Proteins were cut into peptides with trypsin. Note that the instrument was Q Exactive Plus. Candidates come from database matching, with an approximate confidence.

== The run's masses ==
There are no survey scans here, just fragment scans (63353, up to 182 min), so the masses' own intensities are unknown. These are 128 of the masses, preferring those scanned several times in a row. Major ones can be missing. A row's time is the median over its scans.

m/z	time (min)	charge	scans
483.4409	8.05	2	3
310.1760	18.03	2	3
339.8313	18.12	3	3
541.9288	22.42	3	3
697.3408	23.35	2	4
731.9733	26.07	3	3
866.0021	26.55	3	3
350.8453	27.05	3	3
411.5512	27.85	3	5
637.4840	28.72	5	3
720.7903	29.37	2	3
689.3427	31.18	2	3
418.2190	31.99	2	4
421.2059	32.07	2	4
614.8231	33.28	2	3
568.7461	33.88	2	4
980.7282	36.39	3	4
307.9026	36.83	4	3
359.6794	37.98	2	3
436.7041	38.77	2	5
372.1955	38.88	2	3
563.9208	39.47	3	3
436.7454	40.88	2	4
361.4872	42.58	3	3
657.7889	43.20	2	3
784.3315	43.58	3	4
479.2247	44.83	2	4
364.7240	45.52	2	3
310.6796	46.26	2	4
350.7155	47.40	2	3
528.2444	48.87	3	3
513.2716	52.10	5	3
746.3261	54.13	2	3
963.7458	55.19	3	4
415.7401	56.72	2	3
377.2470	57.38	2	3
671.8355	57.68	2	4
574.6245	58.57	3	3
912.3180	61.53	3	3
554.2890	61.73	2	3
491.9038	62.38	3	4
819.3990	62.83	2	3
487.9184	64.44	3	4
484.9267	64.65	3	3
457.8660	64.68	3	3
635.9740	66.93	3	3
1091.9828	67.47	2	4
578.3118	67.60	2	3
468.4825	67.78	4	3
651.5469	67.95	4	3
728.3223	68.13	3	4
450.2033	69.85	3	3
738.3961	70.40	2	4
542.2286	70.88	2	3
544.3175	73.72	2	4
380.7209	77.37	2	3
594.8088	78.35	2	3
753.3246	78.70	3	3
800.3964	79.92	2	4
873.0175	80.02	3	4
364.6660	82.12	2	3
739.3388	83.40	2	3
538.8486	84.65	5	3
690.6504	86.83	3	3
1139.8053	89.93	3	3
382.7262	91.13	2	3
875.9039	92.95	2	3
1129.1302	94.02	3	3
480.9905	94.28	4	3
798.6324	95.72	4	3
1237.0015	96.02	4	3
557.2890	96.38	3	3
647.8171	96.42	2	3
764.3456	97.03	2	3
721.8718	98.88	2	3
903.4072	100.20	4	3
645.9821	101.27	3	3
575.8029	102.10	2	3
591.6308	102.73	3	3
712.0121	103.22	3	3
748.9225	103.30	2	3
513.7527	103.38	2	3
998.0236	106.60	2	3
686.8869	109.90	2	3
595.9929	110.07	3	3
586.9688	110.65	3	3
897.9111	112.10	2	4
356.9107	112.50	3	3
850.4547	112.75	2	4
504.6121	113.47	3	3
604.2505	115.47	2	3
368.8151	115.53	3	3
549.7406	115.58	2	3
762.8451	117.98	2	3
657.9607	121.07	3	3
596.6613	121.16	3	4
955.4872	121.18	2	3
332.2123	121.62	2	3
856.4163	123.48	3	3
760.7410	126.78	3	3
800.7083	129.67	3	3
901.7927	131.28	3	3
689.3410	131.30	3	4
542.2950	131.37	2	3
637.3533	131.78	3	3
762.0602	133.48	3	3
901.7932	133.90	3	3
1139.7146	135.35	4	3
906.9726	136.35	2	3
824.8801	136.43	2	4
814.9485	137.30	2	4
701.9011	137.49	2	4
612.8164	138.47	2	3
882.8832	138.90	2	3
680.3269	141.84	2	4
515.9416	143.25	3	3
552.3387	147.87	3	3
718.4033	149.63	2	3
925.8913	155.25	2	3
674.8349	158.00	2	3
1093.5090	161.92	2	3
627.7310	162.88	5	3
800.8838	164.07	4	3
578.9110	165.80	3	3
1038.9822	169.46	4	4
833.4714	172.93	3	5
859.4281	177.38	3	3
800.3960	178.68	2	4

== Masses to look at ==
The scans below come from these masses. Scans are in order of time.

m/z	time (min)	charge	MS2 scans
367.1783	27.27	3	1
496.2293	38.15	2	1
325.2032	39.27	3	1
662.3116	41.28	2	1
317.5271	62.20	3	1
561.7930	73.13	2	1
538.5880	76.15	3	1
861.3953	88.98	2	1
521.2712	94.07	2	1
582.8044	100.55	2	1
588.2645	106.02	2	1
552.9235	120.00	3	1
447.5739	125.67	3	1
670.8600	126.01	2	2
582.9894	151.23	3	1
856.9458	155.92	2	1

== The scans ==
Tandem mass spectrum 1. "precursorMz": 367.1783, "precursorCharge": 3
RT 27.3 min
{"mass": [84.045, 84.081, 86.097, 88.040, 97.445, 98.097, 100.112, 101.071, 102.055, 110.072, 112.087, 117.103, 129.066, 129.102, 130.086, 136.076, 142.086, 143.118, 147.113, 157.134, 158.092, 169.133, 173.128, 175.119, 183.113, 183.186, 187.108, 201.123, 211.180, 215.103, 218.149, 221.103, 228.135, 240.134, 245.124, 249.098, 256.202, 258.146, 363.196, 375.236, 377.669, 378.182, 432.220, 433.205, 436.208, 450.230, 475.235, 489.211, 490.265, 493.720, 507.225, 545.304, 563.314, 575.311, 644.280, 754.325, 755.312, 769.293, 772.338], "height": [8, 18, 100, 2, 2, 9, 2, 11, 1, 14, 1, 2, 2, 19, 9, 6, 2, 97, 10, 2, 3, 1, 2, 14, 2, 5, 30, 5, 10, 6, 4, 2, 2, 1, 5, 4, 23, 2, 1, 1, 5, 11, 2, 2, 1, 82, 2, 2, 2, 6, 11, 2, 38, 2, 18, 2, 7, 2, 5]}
Interpreted peaks: y1 147.11 | y2 218.15 | y3 378.18 | y4 507.23 | y5 644.28 | y6 772.34 | y7(2+) 436.21 | y8(2+) 493.72 | y1-H2O 129.10 | y1-NH3 130.09 | y4-H2O 489.21 | y6-H2O 754.33 | y6-NH3 755.31 | y6-H2O(2+) 377.67 | a2 201.12 | immonium E-H2O 84.05 | immonium K-NH3 84.08 | immonium L/I 86.10 | immonium D 88.04 | immonium Q 101.07 | immonium E 102.06 | immonium H 110.07
Sequence: IDVQHEC(cam)AK
Estimated probability: 99%

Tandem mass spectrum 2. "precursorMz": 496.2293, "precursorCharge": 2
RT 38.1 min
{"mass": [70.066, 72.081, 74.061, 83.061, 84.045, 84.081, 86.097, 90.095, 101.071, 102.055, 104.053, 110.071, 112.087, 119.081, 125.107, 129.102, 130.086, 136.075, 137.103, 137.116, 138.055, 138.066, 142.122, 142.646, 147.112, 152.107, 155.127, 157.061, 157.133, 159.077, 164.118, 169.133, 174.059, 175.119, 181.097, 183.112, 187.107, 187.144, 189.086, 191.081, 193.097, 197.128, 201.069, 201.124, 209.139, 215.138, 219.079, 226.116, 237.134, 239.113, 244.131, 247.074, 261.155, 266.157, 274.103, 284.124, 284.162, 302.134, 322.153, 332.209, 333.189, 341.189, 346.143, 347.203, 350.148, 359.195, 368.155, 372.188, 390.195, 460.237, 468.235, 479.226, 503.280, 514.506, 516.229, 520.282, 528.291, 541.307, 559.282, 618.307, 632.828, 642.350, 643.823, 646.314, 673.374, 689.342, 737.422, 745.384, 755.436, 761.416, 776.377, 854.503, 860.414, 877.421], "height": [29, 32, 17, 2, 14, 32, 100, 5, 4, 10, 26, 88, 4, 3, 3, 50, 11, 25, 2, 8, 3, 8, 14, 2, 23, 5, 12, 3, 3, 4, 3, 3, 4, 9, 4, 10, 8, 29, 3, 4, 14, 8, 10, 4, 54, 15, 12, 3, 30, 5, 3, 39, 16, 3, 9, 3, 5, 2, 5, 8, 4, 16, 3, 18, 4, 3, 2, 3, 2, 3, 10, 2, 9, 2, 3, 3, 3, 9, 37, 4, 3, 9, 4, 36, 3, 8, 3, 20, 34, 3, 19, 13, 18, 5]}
Interpreted peaks: y1 175.12 | y3 347.20 | y5 559.28 | y6 646.31 | y7 745.38 | y8 860.41 | b2 247.07 | b3 346.14 | a2 219.08 | internal PDA 284.12 | internal VSP 284.16 | internal DVS 302.13 | immonium P 70.07 | immonium V 72.08 | immonium T 74.06 | immonium M 104.05 | immonium R-NH3 112.09
Sequence: MDVSPDATR
Estimated probability: 99%

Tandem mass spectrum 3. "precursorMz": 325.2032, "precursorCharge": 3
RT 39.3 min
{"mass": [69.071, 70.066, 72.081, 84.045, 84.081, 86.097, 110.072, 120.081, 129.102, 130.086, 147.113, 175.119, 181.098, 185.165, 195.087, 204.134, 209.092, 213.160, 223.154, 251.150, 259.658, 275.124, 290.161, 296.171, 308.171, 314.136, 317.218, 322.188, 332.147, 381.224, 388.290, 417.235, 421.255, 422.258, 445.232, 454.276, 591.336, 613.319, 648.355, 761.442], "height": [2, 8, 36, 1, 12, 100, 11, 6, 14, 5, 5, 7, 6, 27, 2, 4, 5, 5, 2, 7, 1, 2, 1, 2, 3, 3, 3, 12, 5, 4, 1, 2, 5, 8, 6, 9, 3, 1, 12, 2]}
Interpreted peaks: y1 147.11 | y2 204.13 | y3 317.22 | y4 454.28 | y5 591.34 | y5(2+) 296.17 | y6 648.36 | y7 761.44 | y7(2+) 381.22 | b2 213.16 | y1-H2O 129.10 | y1-NH3 130.09 | a2 185.17 | internal GH 195.09 | internal HL-CO 223.15 | internal HL 251.15 | internal HH 275.12 | internal LGH 308.17 | internal GHH 332.15 | internal LGHH 445.23 | immonium V 72.08 | immonium K-NH3 84.08 | immonium L/I 86.10 | immonium H 110.07
Sequence: IVLGHHLGK
Estimated probability: 99%

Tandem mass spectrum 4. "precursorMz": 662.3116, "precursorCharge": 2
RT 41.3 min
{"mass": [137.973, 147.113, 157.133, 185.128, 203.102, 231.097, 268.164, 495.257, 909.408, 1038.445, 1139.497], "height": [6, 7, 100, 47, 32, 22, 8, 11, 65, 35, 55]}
Interpreted peaks: y1 147.11 | y4 495.26 | y8 909.41 | y9 1038.45 | y10 1139.50 | b2 185.13 | b3-H2O 268.16 | a2 157.13 | internal TE-CO 203.10 | internal TE 231.10
Sequence: AITEGNNENSFK
Estimated probability: 90%

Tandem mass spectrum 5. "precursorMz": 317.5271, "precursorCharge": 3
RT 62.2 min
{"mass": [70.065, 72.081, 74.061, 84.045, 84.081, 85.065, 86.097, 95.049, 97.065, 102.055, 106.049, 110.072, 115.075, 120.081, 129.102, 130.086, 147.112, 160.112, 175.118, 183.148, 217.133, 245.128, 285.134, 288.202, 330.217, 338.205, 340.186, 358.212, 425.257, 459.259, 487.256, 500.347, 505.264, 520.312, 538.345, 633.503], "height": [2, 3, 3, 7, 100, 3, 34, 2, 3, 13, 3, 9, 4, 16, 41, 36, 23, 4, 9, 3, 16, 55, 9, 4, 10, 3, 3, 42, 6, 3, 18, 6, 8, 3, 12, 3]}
Interpreted peaks: y1 175.12 | y2 288.20 | y3 425.26 | y4 538.35 | y5(2+) 338.21 | immonium K-NH3 84.08 | immonium L/I 86.10 | immonium H 110.07 | immonium F 120.08
Sequence: KFHLHLR
Estimated probability: 90%

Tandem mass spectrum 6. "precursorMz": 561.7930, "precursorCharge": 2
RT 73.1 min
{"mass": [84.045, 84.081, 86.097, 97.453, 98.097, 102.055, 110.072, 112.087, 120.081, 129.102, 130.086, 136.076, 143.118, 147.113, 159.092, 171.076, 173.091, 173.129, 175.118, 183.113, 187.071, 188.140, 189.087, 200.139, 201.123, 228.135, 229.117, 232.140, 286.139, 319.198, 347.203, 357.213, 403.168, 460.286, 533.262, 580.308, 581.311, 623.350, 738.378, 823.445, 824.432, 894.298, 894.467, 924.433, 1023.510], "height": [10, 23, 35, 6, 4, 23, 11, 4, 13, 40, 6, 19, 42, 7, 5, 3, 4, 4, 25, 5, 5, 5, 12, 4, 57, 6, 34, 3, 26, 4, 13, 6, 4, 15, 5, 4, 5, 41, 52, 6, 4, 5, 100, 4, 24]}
Interpreted peaks: y1 175.12 | y3 347.20 | y4 460.29 | y5 623.35 | y6 738.38 | y8 894.47 | y9 1023.51 | b2 229.12 | b3 286.14 | a2 201.12 | internal AT 173.09 | internal Q(deam)G 187.07 | immonium L/I 86.10 | immonium R-NH3 112.09 | immonium Y 136.08
Sequence: VQ(deam)GVDYLATR
Estimated probability: 99%

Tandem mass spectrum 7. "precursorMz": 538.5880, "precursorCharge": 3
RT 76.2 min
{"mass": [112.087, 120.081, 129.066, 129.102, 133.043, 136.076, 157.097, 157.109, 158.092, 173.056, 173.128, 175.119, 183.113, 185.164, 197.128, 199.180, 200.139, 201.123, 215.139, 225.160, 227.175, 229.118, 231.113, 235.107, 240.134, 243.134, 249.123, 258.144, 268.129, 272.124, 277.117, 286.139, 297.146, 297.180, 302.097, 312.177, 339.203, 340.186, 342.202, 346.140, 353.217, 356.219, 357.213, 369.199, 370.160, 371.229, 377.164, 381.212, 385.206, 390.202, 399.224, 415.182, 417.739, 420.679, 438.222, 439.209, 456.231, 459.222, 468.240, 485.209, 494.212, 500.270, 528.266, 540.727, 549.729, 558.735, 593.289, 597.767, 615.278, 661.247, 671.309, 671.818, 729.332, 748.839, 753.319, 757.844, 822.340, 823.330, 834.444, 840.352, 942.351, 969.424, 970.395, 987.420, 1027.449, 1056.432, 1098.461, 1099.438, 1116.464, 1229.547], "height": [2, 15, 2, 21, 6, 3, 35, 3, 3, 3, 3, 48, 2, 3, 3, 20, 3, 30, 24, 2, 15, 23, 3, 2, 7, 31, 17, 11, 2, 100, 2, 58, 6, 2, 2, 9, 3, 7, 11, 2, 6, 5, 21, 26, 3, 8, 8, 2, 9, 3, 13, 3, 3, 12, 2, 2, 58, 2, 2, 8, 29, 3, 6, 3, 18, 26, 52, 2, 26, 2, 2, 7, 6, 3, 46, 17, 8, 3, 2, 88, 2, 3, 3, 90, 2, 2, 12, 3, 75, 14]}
Interpreted peaks: y1 175.12 | y2 312.18 | y3 369.20 | y4 456.23 | y5 593.29 | y5(2+) 297.15 | y6 753.32 | y6(2+) 377.16 | y7 840.35 | y7(2+) 420.68 | y8 987.42 | y8(2+) 494.21 | y9 1116.46 | y9(2+) 558.74 | y10 1229.55 | y10(2+) 615.28 | y11(2+) 671.82 | y12(2+) 729.33 | y13(2+) 757.84 | b2 157.10 | b3 272.12 | b4 385.21 | y1-H2O 157.11 | y1-NH3 158.09 | y4-H2O 438.22 | y4-NH3 439.21 | y7-H2O 822.34 | y7-NH3 823.33 | y8-NH3 970.40 | y8-H2O(2+) 485.21 | y9-H2O 1098.46 | y9-NH3 1099.44 | y9-H2O(2+) 549.73 | y13-H2O(2+) 748.84 | a2 129.10 | a4 357.21 | internal GD 173.06 | internal LL-CO 199.18 | internal DL-CO 201.12 | internal LE-CO 215.14 | internal LL 227.18 | internal DL 229.12 | internal FS 235.11 | internal LE 243.13 | internal EF-CO 249.12 | internal EF 277.12 | internal GDL 286.14 | internal DLL 342.20 | internal LLE 356.22 | internal LEF 390.20 | internal GDLL 399.22 | immonium R-NH3 112.09 | immonium F 120.08 | immonium C(cam) 133.04
Sequence: VGDLLEFSC(cam)HSGHR
Estimated probability: 99%

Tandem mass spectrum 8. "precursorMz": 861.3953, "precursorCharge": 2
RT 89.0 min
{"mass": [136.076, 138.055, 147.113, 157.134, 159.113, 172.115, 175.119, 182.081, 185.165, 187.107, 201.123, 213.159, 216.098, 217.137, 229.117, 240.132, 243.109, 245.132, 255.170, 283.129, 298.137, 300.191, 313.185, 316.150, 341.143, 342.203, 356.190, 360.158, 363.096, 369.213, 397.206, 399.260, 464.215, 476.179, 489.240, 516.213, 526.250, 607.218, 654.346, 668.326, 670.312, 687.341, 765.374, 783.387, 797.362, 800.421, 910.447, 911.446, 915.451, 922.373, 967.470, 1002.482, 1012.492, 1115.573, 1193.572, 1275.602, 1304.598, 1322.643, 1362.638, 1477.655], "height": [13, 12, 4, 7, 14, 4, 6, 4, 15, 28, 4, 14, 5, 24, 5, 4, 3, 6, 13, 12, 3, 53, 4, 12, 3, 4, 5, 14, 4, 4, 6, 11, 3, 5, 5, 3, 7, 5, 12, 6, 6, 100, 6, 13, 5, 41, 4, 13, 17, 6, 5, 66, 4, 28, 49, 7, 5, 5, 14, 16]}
Interpreted peaks: y1 175.12 | y4 489.24 | y6 687.34 | y7 800.42 | y8 915.45 | y9 1002.48 | y10 1115.57 | y11 1275.60 | y12 1362.64 | y13 1477.66 | b2 245.13 | b3 360.16 | b5 607.22 | b8 922.37 | y6-NH3 670.31 | y7-NH3 783.39 | a2 217.14 | internal IS 201.12 | internal LD 229.12 | internal LDS-H2O 298.14 | internal LDS 316.15 | internal DSC(cam) 363.10 | internal IPTG 369.21 | internal LDSC(cam) 476.18
Sequence: MLDSC(cam)ISDIPTGQER
Estimated probability: 99%

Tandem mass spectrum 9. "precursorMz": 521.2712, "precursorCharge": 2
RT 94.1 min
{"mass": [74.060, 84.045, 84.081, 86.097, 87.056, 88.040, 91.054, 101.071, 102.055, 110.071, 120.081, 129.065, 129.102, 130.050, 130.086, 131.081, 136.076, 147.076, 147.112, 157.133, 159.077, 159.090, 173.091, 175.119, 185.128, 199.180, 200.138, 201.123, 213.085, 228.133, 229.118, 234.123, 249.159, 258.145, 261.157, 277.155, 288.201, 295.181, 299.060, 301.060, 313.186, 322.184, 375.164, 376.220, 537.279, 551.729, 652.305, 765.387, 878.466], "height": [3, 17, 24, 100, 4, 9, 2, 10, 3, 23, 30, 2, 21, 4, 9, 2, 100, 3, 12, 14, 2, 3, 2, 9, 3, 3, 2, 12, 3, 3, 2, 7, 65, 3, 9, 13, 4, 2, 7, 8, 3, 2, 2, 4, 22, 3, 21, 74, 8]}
Interpreted peaks: y1 175.12 | y2 322.18 | y4 537.28 | y5 652.31 | y6 765.39 | y7 878.47 | b2 277.16 | a2 249.16 | internal LD-CO 201.12 | internal LD 229.12 | immonium T 74.06 | immonium L/I 86.10 | immonium N 87.06 | immonium D 88.04 | immonium F 120.08 | immonium Y 136.08
Sequence: YILDTNFR
Estimated probability: 99%

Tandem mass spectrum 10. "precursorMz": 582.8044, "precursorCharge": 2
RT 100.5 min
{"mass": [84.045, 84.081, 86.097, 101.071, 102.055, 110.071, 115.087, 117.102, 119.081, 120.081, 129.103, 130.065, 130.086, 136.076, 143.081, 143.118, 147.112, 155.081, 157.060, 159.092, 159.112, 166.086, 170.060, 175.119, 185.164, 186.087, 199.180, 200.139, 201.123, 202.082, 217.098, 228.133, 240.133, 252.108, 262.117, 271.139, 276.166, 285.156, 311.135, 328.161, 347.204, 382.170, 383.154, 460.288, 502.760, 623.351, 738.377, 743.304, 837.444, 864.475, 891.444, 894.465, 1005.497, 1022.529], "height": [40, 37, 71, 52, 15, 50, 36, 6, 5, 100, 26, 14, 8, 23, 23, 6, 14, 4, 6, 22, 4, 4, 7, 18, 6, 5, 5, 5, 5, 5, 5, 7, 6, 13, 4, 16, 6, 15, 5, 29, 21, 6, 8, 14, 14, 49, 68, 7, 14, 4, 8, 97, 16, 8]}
Compared with scan 6, this peptide measures about 42.02 Da heavier. The peaks in common include that scan's y1, y3, y4, y5, y6 and y8. Moved by the same mass: scan 6's b2 to 271.14, b3 to 328.16.
Interpreted peaks: y1 175.12 | y2 276.17 | y3 347.20 | y4 460.29 | y5 623.35 | y6 738.38 | y7 837.44 | y8 894.47 | y9 1022.53 | b1 143.08 | b2 271.14 | b3 328.16 | y9-NH3 1005.50 | y9-H2O(2+) 502.76 | b3-NH3 311.14 | a1 115.09 | internal QG 186.09 | internal QGV 285.16 | immonium Q-NH3 84.05 | immonium L/I 86.10 | immonium Q 101.07 | immonium Y 136.08
Sequence: (carb)-VQGVDYLATR
Estimated probability: 90%

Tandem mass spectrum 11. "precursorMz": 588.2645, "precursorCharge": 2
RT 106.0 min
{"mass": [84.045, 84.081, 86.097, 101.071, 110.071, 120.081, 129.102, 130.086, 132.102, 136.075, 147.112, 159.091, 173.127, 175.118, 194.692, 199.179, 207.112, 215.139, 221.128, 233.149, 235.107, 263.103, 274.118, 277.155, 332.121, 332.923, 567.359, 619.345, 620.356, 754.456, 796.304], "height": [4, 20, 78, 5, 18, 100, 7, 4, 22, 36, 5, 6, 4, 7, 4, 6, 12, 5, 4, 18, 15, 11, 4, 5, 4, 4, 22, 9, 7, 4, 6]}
Interpreted peaks: no ion series assigned
Sequence: unidentified

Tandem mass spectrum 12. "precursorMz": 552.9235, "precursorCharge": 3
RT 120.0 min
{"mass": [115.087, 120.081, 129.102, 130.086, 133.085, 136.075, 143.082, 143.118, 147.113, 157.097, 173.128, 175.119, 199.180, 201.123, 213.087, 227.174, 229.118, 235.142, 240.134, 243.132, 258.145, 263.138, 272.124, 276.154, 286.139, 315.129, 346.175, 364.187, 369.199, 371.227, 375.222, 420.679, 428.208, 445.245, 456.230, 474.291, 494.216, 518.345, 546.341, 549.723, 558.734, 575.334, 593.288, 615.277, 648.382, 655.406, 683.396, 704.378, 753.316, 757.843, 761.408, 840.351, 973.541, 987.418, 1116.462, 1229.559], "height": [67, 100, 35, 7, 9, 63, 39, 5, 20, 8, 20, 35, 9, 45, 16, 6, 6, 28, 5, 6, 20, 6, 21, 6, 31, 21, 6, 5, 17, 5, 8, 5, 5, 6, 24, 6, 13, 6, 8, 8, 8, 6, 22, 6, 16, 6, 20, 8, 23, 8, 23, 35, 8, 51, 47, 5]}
Against scan 7, this peptide measures about 43.01 Da heavier. Recurring here: scan 7's y7, y7(2+), y8, y8(2+), y9, y9(2+), y10(2+) and y13(2+). Moved by the same mass: scan 7's b3 to 315.13.
Interpreted peaks: y1 175.12 | y3 369.20 | y4 456.23 | y5 593.29 | y6 753.32 | y7 840.35 | y7(2+) 420.68 | y8 987.42 | y8(2+) 494.22 | y9 1116.46 | y9(2+) 558.73 | y10(2+) 615.28 | y13(2+) 757.84 | b1 143.08 | b3 315.13 | y9-H2O(2+) 549.72 | a1 115.09 | internal LL-CO 199.18 | internal DL-CO 201.12 | internal LL 227.17 | internal DL 229.12 | internal LE 243.13 | internal GDL 286.14 | immonium F 120.08
Sequence: (carb)-VGDLLEFSC(cam)HSGHR
Estimated probability: 85%

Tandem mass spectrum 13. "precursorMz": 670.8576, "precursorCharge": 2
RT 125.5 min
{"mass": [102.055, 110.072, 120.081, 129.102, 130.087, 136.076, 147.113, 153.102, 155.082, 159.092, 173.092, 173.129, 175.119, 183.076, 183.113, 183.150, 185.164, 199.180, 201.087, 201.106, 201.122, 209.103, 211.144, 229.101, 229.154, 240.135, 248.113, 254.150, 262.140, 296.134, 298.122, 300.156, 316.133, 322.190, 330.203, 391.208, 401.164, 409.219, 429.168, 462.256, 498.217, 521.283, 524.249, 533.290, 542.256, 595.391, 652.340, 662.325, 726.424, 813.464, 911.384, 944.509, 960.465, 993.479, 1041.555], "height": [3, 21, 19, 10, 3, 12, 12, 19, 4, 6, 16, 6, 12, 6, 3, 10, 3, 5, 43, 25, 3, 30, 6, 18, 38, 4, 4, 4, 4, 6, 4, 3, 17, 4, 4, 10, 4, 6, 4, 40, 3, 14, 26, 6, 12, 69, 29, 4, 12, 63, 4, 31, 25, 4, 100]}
Interpreted peaks: y1 175.12 | y5 595.39 | y6 726.42 | y7 813.46 | y8 944.51 | y9 1041.56 | y9(2+) 521.28 | b2 201.09 | b3 300.16 | b2-H2O 183.08 | a1 102.06 | a2 173.09 | internal PI-CO 183.15 | internal PM-CO 201.11 | internal PI 211.14 | internal PM 229.10 | internal PMS-H2O 298.12 | internal PMS 316.13
Sequence: EAVPMSMPPILR
Estimated probability: 99%

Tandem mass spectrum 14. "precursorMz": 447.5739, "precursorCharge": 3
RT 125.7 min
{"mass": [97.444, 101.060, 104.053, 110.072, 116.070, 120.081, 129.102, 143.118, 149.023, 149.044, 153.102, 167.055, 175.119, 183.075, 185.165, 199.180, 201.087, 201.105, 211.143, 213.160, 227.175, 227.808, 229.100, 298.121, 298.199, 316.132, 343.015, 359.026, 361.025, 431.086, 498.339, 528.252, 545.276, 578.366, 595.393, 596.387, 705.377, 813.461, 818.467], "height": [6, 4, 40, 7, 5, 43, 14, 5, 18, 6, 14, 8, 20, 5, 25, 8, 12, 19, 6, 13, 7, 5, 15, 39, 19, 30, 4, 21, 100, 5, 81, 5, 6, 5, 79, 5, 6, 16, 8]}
The same neutral mass as scan 13, in a different charge state and at about the same time. Recurring here: scan 13's b2, y1, y5 and y7.
Interpreted peaks: y1 175.12 | y4 498.34 | y5 595.39 | y5(2+) 298.20 | y7 813.46 | b2 201.09 | b5 528.25 | y5-NH3 578.37 | b2-H2O 183.08 | internal PMS-H2O 298.12 | internal PMS 316.13 | immonium M 104.05
Sequence: EAVPMSMPPILR
Estimated probability: 90%

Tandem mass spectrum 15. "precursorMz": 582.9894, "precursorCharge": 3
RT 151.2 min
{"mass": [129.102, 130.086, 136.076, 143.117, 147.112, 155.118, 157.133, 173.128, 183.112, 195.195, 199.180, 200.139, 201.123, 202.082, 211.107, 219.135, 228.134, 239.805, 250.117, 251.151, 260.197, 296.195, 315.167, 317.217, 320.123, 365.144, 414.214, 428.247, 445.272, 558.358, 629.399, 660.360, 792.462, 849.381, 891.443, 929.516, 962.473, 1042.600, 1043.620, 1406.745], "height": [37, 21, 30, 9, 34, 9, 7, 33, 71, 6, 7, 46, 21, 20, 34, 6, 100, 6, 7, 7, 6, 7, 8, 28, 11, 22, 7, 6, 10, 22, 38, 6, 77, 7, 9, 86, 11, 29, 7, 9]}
Interpreted peaks: y1 147.11 | y2 260.20 | y3 317.22 | y4 445.27 | y5 558.36 | y6 629.40 | y7 792.46 | y8 929.52 | y9 1042.60 | y11(2+) 660.36 | y12 1406.75 | b2 228.13 | b4 428.25 | y1-H2O 129.10 | y1-NH3 130.09 | b2-NH3 211.11 | a2 200.14 | internal LS-CO 173.13 | internal LS-H2O 183.11 | internal LS 201.12 | internal SN 202.08 | internal LH 251.15 | internal NLS 315.17 | internal SNY 365.14 | internal YLH 414.21 | immonium Y 136.08
Sequence: LNLSNYLHYAIQGLK
Estimated probability: 99%

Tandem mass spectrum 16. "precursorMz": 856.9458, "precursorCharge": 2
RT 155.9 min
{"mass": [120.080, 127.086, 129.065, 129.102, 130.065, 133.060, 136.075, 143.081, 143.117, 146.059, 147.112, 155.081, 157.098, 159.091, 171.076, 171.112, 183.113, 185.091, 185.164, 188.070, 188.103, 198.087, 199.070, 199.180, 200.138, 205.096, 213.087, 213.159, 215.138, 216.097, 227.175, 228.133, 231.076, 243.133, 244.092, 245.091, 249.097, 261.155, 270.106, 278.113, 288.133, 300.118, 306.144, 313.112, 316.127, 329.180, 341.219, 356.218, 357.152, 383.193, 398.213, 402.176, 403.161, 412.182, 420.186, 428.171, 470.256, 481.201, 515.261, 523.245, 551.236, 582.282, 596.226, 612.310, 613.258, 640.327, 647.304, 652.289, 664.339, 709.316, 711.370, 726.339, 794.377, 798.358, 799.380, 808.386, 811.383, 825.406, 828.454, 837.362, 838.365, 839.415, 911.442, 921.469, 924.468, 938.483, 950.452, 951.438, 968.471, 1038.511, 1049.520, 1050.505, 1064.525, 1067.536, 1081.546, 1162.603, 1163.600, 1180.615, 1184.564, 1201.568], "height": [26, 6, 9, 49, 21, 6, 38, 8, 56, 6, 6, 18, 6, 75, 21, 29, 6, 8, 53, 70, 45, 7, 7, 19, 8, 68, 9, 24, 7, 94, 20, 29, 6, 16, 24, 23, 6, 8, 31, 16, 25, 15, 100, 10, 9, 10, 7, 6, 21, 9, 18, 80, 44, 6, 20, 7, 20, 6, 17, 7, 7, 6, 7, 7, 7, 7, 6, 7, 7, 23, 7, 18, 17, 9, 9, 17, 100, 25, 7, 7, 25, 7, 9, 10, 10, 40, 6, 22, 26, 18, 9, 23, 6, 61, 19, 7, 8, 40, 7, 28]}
Interpreted peaks: y1 205.10 | y2 306.14 | y3 420.19 | b2 213.16 | b7 640.33 | b8 711.37 | b9 825.41 | b10 938.48 | b11 1067.54 | b12 1180.62 | y2-H2O 288.13 | y3-H2O 402.18 | y3-NH3 403.16 | y4-H2O 515.26 | b9-NH3 808.39 | b10-NH3 921.47 | b11-H2O 1049.52 | b11-NH3 1050.51 | b12-H2O 1162.60 | b12-NH3 1163.60 | a2 185.16 | internal GPD 270.11 | internal PDS 300.12 | internal INT 329.18 | internal LIN 341.22 | internal LEL 356.22 | internal LGPD 383.19 | internal NLEL 470.26 | immonium W 159.09
Sequence: VLGPDSAANLELINTW
Estimated probability: 99%

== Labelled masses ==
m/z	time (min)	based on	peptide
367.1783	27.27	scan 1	IDVQHEC(cam)AK
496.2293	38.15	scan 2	MDVSPDATR
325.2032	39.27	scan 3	IVLGHHLGK
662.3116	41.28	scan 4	AITEGNNENSFK
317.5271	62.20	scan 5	KFHLHLR
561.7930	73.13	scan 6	VQ(deam)GVDYLATR
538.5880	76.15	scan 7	VGDLLEFSC(cam)HSGHR
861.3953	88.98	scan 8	MLDSC(cam)ISDIPTGQER
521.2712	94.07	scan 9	YILDTNFR
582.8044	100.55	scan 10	(carb)-VQGVDYLATR
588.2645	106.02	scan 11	unknown
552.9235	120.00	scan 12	(carb)-VGDLLEFSC(cam)HSGHR
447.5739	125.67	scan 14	EAVPMSMPPILR
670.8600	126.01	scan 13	EAVPMSMPPILR
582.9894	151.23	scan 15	LNLSNYLHYAIQGLK
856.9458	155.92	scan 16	VLGPDSAANLELINTW